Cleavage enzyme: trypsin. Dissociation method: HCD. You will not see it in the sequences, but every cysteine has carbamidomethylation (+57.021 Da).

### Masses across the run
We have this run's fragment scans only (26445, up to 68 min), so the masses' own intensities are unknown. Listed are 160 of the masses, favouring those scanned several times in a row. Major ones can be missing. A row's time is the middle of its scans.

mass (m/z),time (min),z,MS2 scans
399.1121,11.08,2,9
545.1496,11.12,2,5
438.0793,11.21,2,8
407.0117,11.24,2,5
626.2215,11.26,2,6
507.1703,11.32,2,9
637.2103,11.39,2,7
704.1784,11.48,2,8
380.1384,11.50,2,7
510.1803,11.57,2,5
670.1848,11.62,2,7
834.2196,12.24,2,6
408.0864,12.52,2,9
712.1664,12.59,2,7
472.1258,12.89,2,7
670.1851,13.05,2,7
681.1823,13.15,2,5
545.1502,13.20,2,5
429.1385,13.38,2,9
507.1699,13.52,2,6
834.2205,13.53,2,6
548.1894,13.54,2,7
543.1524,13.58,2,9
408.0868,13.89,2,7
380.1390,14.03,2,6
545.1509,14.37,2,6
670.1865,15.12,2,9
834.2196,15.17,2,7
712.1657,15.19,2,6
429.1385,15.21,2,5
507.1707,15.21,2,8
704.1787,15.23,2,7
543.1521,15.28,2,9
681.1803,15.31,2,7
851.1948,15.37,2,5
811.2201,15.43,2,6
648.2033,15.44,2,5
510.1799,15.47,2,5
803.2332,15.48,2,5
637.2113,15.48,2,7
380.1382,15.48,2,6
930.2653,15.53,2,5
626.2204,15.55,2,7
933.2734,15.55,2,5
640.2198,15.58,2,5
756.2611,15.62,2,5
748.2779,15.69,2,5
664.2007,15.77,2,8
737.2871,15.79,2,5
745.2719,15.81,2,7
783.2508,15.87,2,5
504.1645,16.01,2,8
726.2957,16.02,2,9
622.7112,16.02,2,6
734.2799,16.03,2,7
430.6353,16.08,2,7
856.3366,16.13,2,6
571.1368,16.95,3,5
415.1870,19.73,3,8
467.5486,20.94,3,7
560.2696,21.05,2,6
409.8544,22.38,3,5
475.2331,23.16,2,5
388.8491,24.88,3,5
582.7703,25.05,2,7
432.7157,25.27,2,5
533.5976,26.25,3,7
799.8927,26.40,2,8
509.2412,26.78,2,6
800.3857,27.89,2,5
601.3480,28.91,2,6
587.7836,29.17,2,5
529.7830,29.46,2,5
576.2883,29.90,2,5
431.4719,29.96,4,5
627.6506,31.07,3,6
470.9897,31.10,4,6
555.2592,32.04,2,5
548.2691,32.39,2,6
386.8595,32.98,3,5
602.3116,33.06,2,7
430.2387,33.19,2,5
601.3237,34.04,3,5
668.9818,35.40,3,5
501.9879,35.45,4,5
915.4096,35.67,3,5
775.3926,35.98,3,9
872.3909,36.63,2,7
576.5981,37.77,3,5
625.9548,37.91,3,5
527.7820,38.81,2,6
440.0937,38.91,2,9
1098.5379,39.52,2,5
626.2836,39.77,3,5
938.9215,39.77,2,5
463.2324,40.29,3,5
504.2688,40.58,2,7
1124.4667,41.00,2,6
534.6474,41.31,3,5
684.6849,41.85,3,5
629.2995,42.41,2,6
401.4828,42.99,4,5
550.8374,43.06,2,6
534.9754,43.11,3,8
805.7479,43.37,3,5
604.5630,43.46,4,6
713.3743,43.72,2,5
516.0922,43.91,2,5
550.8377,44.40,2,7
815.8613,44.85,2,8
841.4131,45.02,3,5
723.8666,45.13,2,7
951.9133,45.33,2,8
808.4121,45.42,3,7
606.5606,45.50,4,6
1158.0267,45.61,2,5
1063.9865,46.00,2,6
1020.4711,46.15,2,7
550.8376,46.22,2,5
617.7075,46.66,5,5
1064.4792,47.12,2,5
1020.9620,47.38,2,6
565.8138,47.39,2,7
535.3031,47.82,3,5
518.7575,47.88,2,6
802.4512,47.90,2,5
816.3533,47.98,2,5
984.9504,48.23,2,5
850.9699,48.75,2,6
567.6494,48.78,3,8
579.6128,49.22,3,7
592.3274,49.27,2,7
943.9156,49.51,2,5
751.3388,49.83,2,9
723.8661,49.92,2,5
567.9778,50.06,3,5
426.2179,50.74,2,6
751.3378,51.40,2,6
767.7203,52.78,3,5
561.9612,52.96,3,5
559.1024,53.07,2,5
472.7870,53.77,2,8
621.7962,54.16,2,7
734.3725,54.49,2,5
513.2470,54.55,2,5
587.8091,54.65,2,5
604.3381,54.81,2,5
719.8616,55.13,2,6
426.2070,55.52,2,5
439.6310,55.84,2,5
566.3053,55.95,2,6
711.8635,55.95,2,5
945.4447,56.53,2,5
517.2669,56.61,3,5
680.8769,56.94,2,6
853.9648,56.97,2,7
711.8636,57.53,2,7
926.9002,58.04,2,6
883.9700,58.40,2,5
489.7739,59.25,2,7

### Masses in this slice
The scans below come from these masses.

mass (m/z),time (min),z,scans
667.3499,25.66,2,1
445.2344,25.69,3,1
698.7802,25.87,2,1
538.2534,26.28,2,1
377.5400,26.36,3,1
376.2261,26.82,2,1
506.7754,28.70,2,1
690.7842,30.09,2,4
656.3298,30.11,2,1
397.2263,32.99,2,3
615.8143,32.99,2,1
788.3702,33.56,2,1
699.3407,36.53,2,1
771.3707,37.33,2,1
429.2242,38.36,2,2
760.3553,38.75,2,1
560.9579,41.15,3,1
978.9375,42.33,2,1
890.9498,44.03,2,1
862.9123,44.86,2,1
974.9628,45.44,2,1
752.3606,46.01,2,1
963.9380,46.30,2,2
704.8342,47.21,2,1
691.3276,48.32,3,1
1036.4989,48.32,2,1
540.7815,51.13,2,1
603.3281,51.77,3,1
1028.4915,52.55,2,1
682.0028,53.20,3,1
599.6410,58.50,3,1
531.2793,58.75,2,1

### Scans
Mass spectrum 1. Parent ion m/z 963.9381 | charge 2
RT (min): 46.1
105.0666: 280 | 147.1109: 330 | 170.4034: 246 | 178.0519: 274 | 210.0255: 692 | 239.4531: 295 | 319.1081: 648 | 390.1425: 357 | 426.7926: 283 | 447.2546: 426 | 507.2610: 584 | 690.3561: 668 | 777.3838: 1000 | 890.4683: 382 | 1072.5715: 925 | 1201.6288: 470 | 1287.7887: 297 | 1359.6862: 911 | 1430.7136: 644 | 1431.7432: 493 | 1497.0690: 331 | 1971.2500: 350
Rank 1: unassigned

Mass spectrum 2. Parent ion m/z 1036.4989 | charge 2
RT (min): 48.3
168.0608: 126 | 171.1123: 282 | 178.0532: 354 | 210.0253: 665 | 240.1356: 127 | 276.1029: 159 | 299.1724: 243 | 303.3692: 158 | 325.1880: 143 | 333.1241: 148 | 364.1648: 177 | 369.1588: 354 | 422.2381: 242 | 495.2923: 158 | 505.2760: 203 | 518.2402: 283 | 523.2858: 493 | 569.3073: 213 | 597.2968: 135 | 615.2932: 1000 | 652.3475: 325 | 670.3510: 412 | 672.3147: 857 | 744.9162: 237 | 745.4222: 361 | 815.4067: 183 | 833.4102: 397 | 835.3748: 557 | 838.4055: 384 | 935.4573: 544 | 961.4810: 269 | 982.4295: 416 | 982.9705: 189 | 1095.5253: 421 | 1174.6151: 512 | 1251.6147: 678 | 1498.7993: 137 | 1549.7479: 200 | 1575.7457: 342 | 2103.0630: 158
Rank 1: FGM(+15.99)QPSRGVLFYGPPGCGK with an M+1 precursor
Conf.: 0.90
Marked peaks:
333.1241  internal-GM(+15.99)Q
364.1648  y3
518.2402  y5
615.2932  y6
672.3147  y7
835.3748  y8
982.4295  y9
1095.5253  y10
1251.6147  y12

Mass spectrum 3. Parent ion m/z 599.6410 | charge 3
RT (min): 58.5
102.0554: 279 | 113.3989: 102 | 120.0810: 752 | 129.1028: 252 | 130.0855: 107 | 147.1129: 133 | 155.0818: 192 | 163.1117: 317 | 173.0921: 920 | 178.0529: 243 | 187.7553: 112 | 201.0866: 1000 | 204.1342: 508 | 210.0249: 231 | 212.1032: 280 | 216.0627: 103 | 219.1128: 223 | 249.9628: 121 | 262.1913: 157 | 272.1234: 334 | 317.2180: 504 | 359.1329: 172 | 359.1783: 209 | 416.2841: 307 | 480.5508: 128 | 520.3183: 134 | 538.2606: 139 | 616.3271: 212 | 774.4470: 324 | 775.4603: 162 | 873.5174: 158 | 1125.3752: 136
Rank 1: AEAFFPNM(+15.99)VNMLVLGK
Conf.: 0.99
Marked peaks:
102.0554  immonium E
120.0810  immonium F
129.1028  y1-H2O
130.0855  y1-NH3
147.1129  y1
173.0921  a2
201.0866  b2
204.1342  y2
212.1032  internal-PN
219.1128  internal-AF
272.1234  b3
317.2180  y3
416.2841  y4
616.3271  y11++
774.4470  y7
873.5174  y8

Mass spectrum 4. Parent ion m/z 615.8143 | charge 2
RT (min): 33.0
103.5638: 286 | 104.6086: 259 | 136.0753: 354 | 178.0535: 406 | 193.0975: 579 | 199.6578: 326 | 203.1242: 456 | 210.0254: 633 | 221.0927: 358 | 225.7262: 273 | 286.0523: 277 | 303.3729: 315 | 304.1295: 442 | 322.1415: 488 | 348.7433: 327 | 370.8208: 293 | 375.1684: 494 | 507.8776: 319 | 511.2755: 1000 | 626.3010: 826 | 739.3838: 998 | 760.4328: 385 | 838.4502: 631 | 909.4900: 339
Rank 1: GYTAVLDGHAAR
Conf.: 0.99
Marked peaks:
136.0753  immonium Y
193.0975  a2
221.0927  b2
304.1295  b3-H2O
322.1415  b3
375.1684  b4-H2O
511.2755  y5
626.3010  y6
739.3838  y7
838.4502  y8
909.4900  y9

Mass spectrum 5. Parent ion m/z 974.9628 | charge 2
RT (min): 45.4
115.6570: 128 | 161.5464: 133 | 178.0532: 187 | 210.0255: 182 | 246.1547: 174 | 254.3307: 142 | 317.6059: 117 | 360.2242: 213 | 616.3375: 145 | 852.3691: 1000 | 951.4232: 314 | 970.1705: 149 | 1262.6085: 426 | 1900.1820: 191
Rank 1: AAGTRDN(+0.98)PTLVPSCFDAR
Conf.: 0.60
Marked peaks:
246.1547  y2
852.3691  y7
951.4232  y8
1262.6085  y11

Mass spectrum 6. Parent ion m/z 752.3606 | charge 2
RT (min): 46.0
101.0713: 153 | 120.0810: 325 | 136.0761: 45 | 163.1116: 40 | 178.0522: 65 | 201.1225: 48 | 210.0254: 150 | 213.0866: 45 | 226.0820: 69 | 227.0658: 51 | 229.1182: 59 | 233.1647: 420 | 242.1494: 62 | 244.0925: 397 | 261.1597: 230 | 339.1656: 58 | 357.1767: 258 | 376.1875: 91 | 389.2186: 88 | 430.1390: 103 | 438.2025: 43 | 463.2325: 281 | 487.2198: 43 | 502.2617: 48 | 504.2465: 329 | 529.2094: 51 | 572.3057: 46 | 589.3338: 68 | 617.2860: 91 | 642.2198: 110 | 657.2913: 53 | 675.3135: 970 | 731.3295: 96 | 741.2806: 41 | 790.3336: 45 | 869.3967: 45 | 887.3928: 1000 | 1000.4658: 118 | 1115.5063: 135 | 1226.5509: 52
Rank 1: FLQDIPDPDGCVK
Conf.: 0.99
Marked peaks:
101.0713  immonium Q
120.0810  immonium F
201.1225  internal-DI-CO
213.0866  internal-PD
229.1182  internal-DI
233.1647  a2
242.1494  internal-LQ
244.0925  internal-QD
261.1597  b2
357.1767  internal-LQD
389.2186  b3
430.1390  internal-PDGC
463.2325  y4
487.2198  b4-NH3
504.2465  b4
529.2094  internal-PDGCV
642.2198  internal-PDPDGC
675.3135  y6
790.3336  y7
887.3928  y8
1000.4658  y9
1115.5063  y10
1226.5509  y11-NH3

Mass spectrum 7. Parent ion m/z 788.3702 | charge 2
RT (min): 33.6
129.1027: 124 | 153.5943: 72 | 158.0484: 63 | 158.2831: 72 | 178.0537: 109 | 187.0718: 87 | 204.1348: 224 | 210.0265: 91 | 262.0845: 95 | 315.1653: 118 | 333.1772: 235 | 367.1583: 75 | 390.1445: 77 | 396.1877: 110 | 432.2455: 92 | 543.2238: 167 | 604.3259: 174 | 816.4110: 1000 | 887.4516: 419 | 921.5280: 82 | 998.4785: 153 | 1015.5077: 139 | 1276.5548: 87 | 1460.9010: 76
Rank 1: EGLNM(+15.99)QAPDATVEGK
Conf.: 0.99
Marked peaks:
129.1027  y1-H2O
187.0718  b2
204.1348  y2
262.0845  internal-NM(+15.99)
315.1653  y3-H2O
333.1772  y3
390.1445  internal-NM(+15.99)Q
396.1877  b4-H2O
432.2455  y4
543.2238  b5-H2O
604.3259  y6
816.4110  y8
887.4516  y9
998.4785  y10-NH3
1015.5077  y10

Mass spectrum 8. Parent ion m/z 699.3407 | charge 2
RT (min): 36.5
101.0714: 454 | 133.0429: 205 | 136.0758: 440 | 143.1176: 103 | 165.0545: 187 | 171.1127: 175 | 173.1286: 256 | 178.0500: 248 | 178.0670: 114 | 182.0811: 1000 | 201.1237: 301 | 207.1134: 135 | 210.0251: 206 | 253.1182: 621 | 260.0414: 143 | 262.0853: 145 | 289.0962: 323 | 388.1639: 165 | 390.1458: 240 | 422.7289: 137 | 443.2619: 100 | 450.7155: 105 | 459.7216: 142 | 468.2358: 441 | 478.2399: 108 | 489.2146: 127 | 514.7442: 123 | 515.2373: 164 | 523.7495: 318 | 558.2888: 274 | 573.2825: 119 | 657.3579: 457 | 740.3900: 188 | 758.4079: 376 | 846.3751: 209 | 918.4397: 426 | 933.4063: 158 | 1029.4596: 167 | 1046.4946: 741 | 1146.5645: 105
Rank 1: LSNKDVTCQVAY
Conf.: 0.99
Marked peaks:
101.0714  immonium Q
133.0429  immonium C(cam)
136.0758  immonium Y
143.1176  internal-VA-CO
171.1127  internal-VA
173.1286  a2
182.0811  y1
201.1237  b2
253.1182  y2
262.0853  internal-TC
289.0962  internal-CQ
388.1639  internal-CQV
390.1458  internal-TCQ
443.2619  b4
450.7155  b8-H2O++
459.7216  b8++
489.2146  internal-VTCQ
514.7442  b9-H2O++
515.2373  b9-NH3++
523.7495  b9++
558.2888  b5
573.2825  b10++
657.3579  b6
740.3900  b7-H2O
758.4079  b7
918.4397  b8
1029.4596  b9-NH3
1046.4946  b9

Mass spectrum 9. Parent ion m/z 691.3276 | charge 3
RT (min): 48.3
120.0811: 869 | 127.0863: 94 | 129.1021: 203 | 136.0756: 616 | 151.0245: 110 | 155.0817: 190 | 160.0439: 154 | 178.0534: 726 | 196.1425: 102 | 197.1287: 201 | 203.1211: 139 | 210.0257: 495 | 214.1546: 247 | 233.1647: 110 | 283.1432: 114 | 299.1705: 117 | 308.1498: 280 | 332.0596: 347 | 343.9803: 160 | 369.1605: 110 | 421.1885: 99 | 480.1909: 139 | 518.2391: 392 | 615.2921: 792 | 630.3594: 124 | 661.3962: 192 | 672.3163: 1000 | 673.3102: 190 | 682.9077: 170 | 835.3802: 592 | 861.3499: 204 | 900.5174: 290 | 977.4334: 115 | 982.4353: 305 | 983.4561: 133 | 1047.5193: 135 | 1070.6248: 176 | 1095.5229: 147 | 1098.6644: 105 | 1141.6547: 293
Rank 1: FGM(+15.99)Q(+0.98)PSRGVLFYGPPGCGK
Conf.: 0.60
Other candidates: FGM(+15.99)QPSRGVLFYGPPGCGK with an M+1 precursor - 0.25
Marked peaks (first sequence):
120.0811  immonium F
127.0863  internal-GP-CO
129.1021  y1-H2O
136.0756  immonium Y
155.0817  internal-GP
308.1498  y6++
421.1885  y4
518.2391  y5
615.2921  y6
672.3163  y7
835.3802  y8
861.3499  b8-NH3
977.4334  b9
982.4353  y9
1095.5229  y10

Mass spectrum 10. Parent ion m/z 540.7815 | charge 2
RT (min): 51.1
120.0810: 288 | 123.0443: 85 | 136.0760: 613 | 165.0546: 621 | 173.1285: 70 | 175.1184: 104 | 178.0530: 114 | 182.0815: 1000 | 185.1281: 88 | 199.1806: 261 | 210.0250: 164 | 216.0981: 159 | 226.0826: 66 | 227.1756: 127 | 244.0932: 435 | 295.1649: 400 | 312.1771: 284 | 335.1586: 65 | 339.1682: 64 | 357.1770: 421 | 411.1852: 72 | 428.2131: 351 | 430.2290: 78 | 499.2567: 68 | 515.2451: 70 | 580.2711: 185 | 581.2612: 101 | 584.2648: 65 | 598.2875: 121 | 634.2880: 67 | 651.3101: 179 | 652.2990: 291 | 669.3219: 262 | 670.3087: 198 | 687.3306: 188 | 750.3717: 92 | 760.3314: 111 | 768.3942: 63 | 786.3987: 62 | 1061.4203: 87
Rank 1: NELASTAVIY
Conf.: 0.99
Marked peaks:
136.0760  immonium Y
182.0815  y1
185.1281  internal-LA
216.0981  a2
226.0826  b2-H2O
244.0932  b2
295.1649  y2
339.1682  b3-H2O
357.1770  b3
411.1852  b4-NH3
428.2131  b4
515.2451  b5
598.2875  b6-H2O
669.3219  b7-H2O
670.3087  b7-NH3
687.3306  b7
768.3942  b8-H2O
786.3987  b8

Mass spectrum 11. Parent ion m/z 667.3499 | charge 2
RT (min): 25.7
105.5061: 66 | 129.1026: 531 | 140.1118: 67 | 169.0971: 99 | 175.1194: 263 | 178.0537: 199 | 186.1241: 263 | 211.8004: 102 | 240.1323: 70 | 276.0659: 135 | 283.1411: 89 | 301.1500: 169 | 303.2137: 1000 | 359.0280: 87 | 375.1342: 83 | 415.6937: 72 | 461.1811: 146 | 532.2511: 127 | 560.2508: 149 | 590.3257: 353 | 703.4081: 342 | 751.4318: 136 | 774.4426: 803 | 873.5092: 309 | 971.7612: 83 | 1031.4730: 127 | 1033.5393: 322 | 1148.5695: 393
Rank 1: GKDCVAIATDKR
Conf.: 0.99
Marked peaks:
169.0971  b2-NH3
175.1194  y1
186.1241  b2
276.0659  internal-DC
283.1411  b3-H2O
301.1500  b3
303.2137  y2
375.1342  internal-DCV
461.1811  b4
532.2511  a5
560.2508  b5
590.3257  y5
703.4081  y6
774.4426  y7
873.5092  y8
1031.4730  b10
1033.5393  y9
1148.5695  y10

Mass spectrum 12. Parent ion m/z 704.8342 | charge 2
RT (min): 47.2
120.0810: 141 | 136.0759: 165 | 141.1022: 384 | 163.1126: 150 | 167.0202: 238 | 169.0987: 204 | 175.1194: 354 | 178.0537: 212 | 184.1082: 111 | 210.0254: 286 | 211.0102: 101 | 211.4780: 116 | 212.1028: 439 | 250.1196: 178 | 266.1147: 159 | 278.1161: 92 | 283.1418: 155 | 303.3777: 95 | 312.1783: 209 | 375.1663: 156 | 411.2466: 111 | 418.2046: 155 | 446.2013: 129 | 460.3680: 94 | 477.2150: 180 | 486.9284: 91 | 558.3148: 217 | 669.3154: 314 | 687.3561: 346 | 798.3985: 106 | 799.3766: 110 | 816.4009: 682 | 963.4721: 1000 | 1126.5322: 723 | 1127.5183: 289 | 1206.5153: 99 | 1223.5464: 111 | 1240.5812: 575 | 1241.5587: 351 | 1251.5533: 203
Rank 1: APNYFEEFVHR
Conf.: 0.99
Marked peaks:
120.0810  immonium F
136.0759  immonium Y
141.1022  a2
169.0987  b2
175.1194  y1
184.1082  internal-PN-CO
212.1028  internal-PN
250.1196  internal-NY-CO
266.1147  b3-NH3
278.1161  internal-NY
283.1418  b3
312.1783  y2
375.1663  internal-PNY
411.2466  y3
446.2013  b4
558.3148  y4
669.3154  y10++
687.3561  y5
798.3985  y6-H2O
799.3766  y6-NH3
816.4009  y6
963.4721  y7
1126.5322  y8
1223.5464  y9-NH3
1240.5812  y9

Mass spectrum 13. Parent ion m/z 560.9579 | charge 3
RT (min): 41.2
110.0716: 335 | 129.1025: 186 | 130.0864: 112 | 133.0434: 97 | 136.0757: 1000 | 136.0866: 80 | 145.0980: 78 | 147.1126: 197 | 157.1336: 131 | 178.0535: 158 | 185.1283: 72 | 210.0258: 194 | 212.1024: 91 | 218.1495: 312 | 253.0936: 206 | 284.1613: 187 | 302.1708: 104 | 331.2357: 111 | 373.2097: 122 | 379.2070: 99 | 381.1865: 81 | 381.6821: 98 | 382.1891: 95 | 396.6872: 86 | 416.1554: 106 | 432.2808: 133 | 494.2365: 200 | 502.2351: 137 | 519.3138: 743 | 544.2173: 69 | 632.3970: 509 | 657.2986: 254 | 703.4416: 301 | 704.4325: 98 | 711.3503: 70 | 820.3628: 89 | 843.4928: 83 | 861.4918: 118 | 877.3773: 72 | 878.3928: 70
Rank 1: IQHDYYGTAISTLAK
Conf.: 0.99
Marked peaks:
110.0716  immonium H
129.1025  y1-H2O
130.0864  y1-NH3
136.0757  immonium Y
147.1126  y1
157.1336  internal-AI-CO
185.1283  internal-AI
218.1495  y2
253.0936  internal-HD
284.1613  internal-IST-H2O
302.1708  internal-IST
331.2357  y3
373.2097  internal-TAIS
379.2070  b3
416.1554  internal-HDY
432.2808  y4
494.2365  b4
519.3138  y5
544.2173  internal-QHDY
632.3970  y6
657.2986  b5
703.4416  y7
711.3503  y13-H2O++
820.3628  b6
843.4928  y9-H2O
877.3773  b7

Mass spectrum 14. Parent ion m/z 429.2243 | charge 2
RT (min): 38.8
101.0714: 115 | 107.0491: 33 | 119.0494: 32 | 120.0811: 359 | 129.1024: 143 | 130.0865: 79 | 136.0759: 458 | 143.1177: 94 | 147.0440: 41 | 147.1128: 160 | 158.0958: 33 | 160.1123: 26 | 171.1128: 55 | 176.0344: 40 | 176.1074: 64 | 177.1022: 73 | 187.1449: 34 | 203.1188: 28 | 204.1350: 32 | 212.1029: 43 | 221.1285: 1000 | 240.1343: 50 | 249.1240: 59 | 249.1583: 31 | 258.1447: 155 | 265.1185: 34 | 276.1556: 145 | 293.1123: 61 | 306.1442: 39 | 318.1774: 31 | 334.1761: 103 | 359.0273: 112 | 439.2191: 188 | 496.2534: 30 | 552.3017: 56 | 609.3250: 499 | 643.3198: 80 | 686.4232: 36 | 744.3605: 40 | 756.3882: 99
Rank 1: TFGLYEK
Conf.: 0.99
Marked peaks:
120.0811  immonium F
129.1024  y1-H2O
130.0865  y1-NH3
136.0759  immonium Y
143.1177  internal-GL-CO
147.1128  y1
171.1128  internal-GL
221.1285  a2
249.1240  b2
258.1447  y2-H2O
265.1185  internal-YE-CO
276.1556  y2
293.1123  internal-YE
306.1442  b3
334.1761  internal-GLY
439.2191  y3
552.3017  y4
609.3250  y5
756.3882  y6

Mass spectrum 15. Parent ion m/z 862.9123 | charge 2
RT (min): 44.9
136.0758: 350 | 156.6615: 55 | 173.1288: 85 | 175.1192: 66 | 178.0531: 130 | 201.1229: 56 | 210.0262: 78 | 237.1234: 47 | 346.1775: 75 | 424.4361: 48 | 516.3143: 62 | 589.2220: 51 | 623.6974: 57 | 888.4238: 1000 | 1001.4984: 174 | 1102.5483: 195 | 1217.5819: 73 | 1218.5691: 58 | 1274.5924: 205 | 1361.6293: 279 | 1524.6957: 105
Rank 1: VTYSGDTLPCDELVR
Conf.: 0.99
Marked peaks:
136.0758  immonium Y
173.1288  a2
175.1192  y1
201.1229  b2
346.1775  b3-H2O
516.3143  y4
888.4238  y7
1001.4984  y8
1102.5483  y9
1217.5819  y10
1274.5924  y11
1361.6293  y12
1524.6957  y13

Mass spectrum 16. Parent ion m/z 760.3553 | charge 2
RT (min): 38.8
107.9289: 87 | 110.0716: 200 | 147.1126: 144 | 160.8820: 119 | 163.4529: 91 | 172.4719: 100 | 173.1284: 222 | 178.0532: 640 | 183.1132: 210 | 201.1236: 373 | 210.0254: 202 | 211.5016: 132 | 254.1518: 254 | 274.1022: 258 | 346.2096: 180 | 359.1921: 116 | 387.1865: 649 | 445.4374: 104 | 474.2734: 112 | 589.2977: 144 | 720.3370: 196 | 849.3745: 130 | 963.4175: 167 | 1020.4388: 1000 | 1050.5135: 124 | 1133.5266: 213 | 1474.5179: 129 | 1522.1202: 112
Rank 1: LSADIGNEMDQAQK
Conf.: 0.99
Marked peaks:
147.1126  y1
173.1284  a2
183.1132  b2-H2O
201.1236  b2
254.1518  b3-H2O
274.1022  internal-SAD
346.2096  y3
359.1921  a4
387.1865  b4
474.2734  y4
589.2977  y5
720.3370  y6
849.3745  y7
963.4175  y8
1020.4388  y9
1133.5266  y10

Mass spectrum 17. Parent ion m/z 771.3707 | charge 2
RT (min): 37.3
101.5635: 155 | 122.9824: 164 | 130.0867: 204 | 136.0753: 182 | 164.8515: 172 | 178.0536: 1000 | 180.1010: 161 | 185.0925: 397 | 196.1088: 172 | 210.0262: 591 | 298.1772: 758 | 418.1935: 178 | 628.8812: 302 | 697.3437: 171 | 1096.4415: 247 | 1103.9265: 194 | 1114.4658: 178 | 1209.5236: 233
Rank 1: unknown

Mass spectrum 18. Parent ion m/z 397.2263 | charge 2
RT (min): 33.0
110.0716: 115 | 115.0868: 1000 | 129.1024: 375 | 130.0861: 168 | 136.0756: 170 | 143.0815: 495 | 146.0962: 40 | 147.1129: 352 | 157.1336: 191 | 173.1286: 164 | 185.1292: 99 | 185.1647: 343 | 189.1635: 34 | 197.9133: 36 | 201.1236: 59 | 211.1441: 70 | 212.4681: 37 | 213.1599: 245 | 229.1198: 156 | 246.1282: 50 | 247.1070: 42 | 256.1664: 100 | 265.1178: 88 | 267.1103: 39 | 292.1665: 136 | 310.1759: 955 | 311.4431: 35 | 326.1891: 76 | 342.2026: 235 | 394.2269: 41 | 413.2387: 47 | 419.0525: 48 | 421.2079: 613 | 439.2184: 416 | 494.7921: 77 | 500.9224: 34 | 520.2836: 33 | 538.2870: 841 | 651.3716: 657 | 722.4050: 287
Rank 1: AALVEYK
Conf.: 0.99
Marked peaks:
115.0868  a2
129.1024  y1-H2O
130.0861  y1-NH3
136.0756  immonium Y
143.0815  b2
147.1129  y1
157.1336  internal-AL-CO
185.1292  internal-AL
185.1647  internal-LV-CO
201.1236  internal-VE-CO
213.1599  internal-LV
229.1198  internal-VE
256.1664  b3
292.1665  y2-H2O
310.1759  y2
326.1891  y5++
342.2026  internal-LVE
413.2387  internal-ALVE
421.2079  y3-H2O
439.2184  y3
538.2870  y4
651.3716  y5
722.4050  y6

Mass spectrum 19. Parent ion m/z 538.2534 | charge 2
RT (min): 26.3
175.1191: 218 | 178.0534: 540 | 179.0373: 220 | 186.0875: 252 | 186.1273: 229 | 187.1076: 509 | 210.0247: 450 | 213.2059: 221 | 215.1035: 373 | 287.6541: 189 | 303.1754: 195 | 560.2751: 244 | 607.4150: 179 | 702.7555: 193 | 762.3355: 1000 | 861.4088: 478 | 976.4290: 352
Rank 1: VDVSDQEQR
Conf.: 0.99
Marked peaks:
175.1191  y1
187.1076  a2
215.1035  b2
303.1754  y2
560.2751  y4
762.3355  y6
861.4088  y7
976.4290  y8

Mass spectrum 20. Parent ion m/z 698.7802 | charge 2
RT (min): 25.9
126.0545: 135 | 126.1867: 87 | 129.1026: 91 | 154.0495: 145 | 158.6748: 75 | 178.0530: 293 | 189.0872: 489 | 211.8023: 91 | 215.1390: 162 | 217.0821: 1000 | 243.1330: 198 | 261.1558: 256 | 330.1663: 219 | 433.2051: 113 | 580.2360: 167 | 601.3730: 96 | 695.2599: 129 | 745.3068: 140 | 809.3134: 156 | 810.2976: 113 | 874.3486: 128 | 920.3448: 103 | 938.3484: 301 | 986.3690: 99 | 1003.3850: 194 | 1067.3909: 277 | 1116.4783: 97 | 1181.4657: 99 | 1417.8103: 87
Rank 1: SELEENDM(+15.99)GDNK
Conf.: 0.99
Marked peaks:
129.1026  y1-H2O
189.0872  a2
215.1390  internal-EL-CO
217.0821  b2
243.1330  internal-EL
261.1558  y2
330.1663  b3
433.2051  y4
580.2360  y5
695.2599  y6
745.3068  y7-CH4SO
809.3134  y7
874.3486  y8-CH4SO
920.3448  y8-H2O
938.3484  y8
1003.3850  b9-H2O
1067.3909  y9
1116.4783  y10-CH4SO

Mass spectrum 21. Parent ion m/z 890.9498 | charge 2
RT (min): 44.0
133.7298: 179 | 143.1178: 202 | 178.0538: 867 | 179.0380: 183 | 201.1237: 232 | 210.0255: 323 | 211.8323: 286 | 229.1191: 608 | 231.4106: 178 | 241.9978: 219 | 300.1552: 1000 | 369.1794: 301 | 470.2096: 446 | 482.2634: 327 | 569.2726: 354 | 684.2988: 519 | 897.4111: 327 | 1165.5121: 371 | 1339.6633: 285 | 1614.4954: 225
Rank 1: IDAVTVQN(+0.98)VRDVCYK
Conf.: 0.40
Other candidates: IDAVTVQ(+0.98)NVRDVCYK - 0.15
Marked peaks (first sequence):
201.1237  a2
229.1191  b2
300.1552  b3
470.2096  y3
482.2634  b5-H2O
569.2726  y4
684.2988  y5
1165.5121  y9-NH3

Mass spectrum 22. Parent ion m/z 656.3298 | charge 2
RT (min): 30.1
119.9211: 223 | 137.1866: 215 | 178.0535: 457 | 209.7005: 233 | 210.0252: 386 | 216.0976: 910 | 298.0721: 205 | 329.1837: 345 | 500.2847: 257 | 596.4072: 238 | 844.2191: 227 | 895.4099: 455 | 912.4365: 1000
Rank 1: SQLAPAEDAGPQK
Conf.: 0.90
Marked peaks:
216.0976  b2
329.1837  b3
500.2847  y5
895.4099  y9-NH3
912.4365  y9

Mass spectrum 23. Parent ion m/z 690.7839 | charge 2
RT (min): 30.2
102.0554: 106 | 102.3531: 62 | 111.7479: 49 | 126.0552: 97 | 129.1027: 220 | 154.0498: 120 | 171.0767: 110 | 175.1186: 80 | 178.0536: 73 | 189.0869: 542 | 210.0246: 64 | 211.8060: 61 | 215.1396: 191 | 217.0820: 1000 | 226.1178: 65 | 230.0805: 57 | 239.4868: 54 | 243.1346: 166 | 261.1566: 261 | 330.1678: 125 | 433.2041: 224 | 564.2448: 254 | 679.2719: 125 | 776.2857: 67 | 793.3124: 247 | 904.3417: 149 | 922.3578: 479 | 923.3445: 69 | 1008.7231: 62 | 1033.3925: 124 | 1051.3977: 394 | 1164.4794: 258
Compared with scan 20, this peptide measures about 15.99 Da lighter. Recurring here: scan 20's b2, b3, y2 and y4. Shifted by that mass: scan 20's y5 to 564.2448, y6 to 679.2719, y7 to 793.3124, y8 to 922.3578, y9 to 1051.3977.
Rank 1: SELEENDMGDNK
Conf.: 0.99
Marked peaks:
102.0554  immonium E
129.1027  y1-H2O
189.0869  a2
215.1396  internal-EL-CO
217.0820  b2
243.1346  internal-EL
261.1566  y2
330.1678  b3
433.2041  y4
564.2448  y5
679.2719  y6
776.2857  y7-NH3
793.3124  y7
904.3417  y8-H2O
922.3578  y8
1033.3925  y9-H2O
1051.3977  y9
1164.4794  y10

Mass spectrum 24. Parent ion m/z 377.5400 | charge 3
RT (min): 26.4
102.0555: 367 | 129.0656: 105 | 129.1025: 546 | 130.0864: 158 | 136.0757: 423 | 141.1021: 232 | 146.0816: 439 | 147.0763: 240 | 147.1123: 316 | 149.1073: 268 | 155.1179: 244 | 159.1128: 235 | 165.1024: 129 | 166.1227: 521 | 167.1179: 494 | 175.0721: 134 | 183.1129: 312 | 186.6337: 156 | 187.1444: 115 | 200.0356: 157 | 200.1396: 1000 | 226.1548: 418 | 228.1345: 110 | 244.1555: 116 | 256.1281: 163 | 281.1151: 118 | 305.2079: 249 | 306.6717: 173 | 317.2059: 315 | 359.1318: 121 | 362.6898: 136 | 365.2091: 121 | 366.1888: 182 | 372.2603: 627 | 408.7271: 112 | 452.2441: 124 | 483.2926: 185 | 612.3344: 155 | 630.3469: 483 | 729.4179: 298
Rank 1: NISSVEEPKK
Conf.: 0.99
Marked peaks:
102.0555  immonium E
129.1025  y1-H2O
130.0864  y1-NH3
147.1123  y1
186.6337  y3++
200.1396  a2
228.1345  b2
306.6717  y5-H2O++
365.2091  y6++
372.2603  y3
408.7271  y7++
452.2441  y8++
483.2926  y4-H2O
612.3344  y5-H2O
630.3469  y5
729.4179  y6

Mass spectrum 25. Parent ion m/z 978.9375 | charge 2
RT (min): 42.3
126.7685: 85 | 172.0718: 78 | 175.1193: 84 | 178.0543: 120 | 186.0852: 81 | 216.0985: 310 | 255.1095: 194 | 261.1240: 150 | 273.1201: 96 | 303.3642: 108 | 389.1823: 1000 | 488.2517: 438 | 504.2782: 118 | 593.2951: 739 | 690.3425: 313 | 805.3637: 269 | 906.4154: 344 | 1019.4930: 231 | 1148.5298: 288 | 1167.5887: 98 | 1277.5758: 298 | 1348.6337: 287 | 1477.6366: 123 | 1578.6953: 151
Rank 1: TNYTEAEELTN(+0.98)GELSER
Conf.: 0.99
Marked peaks:
175.1193  y1
216.0985  b2
504.2782  y4
690.3425  y6
805.3637  y7
906.4154  y8
1019.4930  y9
1148.5298  y10
1277.5758  y11
1348.6337  y12
1477.6366  y13
1578.6953  y14

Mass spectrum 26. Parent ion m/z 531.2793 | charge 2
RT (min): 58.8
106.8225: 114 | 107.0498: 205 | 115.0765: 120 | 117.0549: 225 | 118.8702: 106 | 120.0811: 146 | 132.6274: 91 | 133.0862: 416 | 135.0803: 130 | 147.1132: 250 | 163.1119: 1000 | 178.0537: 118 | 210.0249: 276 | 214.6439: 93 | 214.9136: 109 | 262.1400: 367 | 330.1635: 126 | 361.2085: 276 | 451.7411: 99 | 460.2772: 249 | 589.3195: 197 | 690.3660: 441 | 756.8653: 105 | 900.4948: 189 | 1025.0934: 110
Rank 1: (-17.03)-QFLTEVVDK
Conf.: 0.99
Marked peaks:
120.0811  immonium F
147.1132  y1
262.1400  y2
330.1635  internal-TEV
361.2085  y3
460.2772  y4
589.3195  y5
690.3660  y6

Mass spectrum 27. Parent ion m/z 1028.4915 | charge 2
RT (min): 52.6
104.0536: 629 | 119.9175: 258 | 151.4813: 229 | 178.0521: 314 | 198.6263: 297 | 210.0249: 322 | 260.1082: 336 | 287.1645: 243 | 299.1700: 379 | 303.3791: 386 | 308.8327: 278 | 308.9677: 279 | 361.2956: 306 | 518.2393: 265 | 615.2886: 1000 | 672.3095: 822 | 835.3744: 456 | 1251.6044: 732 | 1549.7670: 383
Rank 1: FGMQ(+0.98)PSRGVLFYGPPGCGK
Conf.: 0.70
Other candidates: FGMQPSRGVLFYGPPGCGK with an M+1 precursor - 0.05
Marked peaks (first sequence):
104.0536  immonium M
518.2393  y5
615.2886  y6
672.3095  y7
835.3744  y8
1251.6044  y12

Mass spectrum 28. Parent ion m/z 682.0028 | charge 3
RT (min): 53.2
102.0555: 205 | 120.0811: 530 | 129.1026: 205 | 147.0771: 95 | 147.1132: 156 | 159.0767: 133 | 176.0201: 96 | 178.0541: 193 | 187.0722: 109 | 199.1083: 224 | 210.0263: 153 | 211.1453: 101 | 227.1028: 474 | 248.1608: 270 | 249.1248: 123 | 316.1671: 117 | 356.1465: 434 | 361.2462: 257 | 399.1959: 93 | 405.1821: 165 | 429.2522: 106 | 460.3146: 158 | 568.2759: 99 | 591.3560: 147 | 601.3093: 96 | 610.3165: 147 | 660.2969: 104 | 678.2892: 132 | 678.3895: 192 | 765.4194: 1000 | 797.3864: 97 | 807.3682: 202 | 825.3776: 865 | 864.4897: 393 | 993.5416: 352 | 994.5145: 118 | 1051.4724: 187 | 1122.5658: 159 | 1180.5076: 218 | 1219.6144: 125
Rank 1: GEDKTFFPEEVSSMVLTK
Conf.: 0.99
Marked peaks:
102.0555  immonium E
120.0811  immonium F
129.1026  y1-H2O
147.1132  y1
159.0767  a2
187.0722  b2
199.1083  internal-PE-CO
227.1028  internal-PE
248.1608  y2
249.1248  internal-TF
356.1465  internal-PEE
361.2462  y3
405.1821  internal-VSSM
460.3146  y4
591.3560  y5
601.3093  y11-H2O++
610.3165  y11++
660.2969  b6-H2O
678.3895  y6
765.4194  y7
797.3864  a7
807.3682  b7-H2O
825.3776  b7
864.4897  y8
993.5416  y9
1051.4724  b9
1122.5658  y10
1180.5076  b10
1219.6144  y11

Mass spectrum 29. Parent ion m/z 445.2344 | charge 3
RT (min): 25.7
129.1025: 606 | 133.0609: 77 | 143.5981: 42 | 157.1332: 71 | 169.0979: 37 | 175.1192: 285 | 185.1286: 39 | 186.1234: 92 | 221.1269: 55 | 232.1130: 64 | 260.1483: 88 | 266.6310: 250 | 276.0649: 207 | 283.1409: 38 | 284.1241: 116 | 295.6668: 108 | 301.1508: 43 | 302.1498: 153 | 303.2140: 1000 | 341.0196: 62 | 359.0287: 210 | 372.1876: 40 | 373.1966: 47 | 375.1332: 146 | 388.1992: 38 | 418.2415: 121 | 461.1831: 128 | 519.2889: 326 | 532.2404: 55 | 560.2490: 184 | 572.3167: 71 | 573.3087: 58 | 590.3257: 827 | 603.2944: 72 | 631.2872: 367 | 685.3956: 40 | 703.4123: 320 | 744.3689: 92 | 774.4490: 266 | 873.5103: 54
The same neutral mass as scan 11, at another charge and at about the same time. Shared peaks include scan 11's b4, b5, y1, y2, y5, y6, y7 and y8.
Rank 1: GKDCVAIATDKR
Conf.: 0.98
Marked peaks:
143.5981  y2-NH3++
157.1332  internal-AI-CO
169.0979  b2-NH3
175.1192  y1
185.1286  internal-AI
186.1234  b2
260.1483  y4++
276.0649  internal-DC
283.1409  b3-H2O
284.1241  b3-NH3
295.6668  y5++
301.1508  b3
303.2140  y2
375.1332  internal-DCV
418.2415  y3
461.1831  b4
519.2889  y4
560.2490  b5
572.3167  y5-H2O
590.3257  y5
603.2944  a6
631.2872  b6
685.3956  y6-H2O
703.4123  y6
744.3689  b7
774.4490  y7
873.5103  y8

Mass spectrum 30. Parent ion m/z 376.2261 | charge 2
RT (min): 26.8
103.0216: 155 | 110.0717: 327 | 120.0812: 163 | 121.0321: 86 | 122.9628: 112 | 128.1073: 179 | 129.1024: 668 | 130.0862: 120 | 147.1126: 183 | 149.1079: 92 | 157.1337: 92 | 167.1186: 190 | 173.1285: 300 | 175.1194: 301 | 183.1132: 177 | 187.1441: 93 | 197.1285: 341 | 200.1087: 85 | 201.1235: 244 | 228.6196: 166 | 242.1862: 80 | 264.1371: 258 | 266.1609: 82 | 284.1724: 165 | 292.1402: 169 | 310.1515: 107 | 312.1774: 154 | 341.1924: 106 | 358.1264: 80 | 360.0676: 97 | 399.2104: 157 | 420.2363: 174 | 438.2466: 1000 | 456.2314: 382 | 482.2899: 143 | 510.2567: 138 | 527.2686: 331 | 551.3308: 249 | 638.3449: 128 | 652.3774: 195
Rank 1: VTIPGHK
Conf.: 0.98
Marked peaks:
110.0717  immonium H
129.1024  y1-H2O
130.0862  y1-NH3
147.1126  y1
173.1285  a2
183.1132  b2-H2O
201.1235  b2
266.1609  y2-H2O
284.1724  y2
292.1402  internal-PGH
341.1924  y3
420.2363  y4-H2O
438.2466  y4
551.3308  y5
652.3774  y6

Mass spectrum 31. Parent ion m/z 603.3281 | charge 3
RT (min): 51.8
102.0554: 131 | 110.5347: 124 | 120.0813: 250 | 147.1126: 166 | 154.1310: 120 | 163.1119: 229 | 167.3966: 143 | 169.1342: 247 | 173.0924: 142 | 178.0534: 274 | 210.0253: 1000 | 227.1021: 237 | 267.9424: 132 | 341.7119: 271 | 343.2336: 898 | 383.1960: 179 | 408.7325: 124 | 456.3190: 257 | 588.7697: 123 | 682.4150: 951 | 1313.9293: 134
Rank 1: EAPVADTTEIVPEIPVK
Conf.: 0.90
Marked peaks:
102.0554  a1
147.1126  y1
173.0924  a2
227.1021  internal-PE
341.7119  y6++
343.2336  y3
383.1960  internal-PVAD
456.3190  y4
682.4150  y6

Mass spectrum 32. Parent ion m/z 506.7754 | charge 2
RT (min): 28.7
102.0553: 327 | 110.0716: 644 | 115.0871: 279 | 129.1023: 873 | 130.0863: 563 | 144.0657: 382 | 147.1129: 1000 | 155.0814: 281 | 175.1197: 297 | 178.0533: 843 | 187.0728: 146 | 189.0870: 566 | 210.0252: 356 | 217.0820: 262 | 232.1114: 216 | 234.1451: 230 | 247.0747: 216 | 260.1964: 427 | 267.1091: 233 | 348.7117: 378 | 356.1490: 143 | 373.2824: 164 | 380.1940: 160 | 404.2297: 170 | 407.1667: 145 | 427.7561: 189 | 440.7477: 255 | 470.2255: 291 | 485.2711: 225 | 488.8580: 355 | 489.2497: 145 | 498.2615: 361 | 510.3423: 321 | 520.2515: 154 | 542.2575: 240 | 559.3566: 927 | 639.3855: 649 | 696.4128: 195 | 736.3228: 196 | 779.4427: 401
Rank 1: unassigned

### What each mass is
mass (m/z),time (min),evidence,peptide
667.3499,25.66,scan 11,GKDCVAIATDKR
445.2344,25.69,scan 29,GKDCVAIATDKR
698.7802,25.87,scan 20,SELEENDM(+15.99)GDNK
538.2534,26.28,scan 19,VDVSDQEQR
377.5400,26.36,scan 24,NISSVEEPKK
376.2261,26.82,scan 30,VTIPGHK
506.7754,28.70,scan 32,unknown
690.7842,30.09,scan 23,SELEENDMGDNK
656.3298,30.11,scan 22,SQLAPAEDAGPQK
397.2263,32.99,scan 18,AALVEYK
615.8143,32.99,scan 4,GYTAVLDGHAAR
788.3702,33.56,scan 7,EGLNM(+15.99)QAPDATVEGK
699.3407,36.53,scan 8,LSNKDVTCQVAY
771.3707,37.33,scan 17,unknown
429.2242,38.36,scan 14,TFGLYEK
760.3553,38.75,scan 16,LSADIGNEMDQAQK
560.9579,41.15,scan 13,IQHDYYGTAISTLAK
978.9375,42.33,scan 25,TNYTEAEELTN(+0.98)GELSER
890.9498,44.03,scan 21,IDAVTVQN(+0.98)VRDVCYK (only a guess)
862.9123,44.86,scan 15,VTYSGDTLPCDELVR
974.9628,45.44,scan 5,AAGTRDN(+0.98)PTLVPSCFDAR (uncertain)
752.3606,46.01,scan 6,FLQDIPDPDGCVK
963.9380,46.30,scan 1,unknown
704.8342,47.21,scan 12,APNYFEEFVHR
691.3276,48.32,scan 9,FGM(+15.99)Q(+0.98)PSRGVLFYGPPGCGK (uncertain)
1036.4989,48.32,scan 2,FGM(+15.99)QPSRGVLFYGPPGCGK with an M+1 precursor
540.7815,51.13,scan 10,NELASTAVIY
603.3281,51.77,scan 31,EAPVADTTEIVPEIPVK
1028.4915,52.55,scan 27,FGMQ(+0.98)PSRGVLFYGPPGCGK (uncertain)
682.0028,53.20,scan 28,GEDKTFFPEEVSSMVLTK
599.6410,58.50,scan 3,AEAFFPNM(+15.99)VNMLVLGK
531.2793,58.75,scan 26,(-17.03)-QFLTEVVDK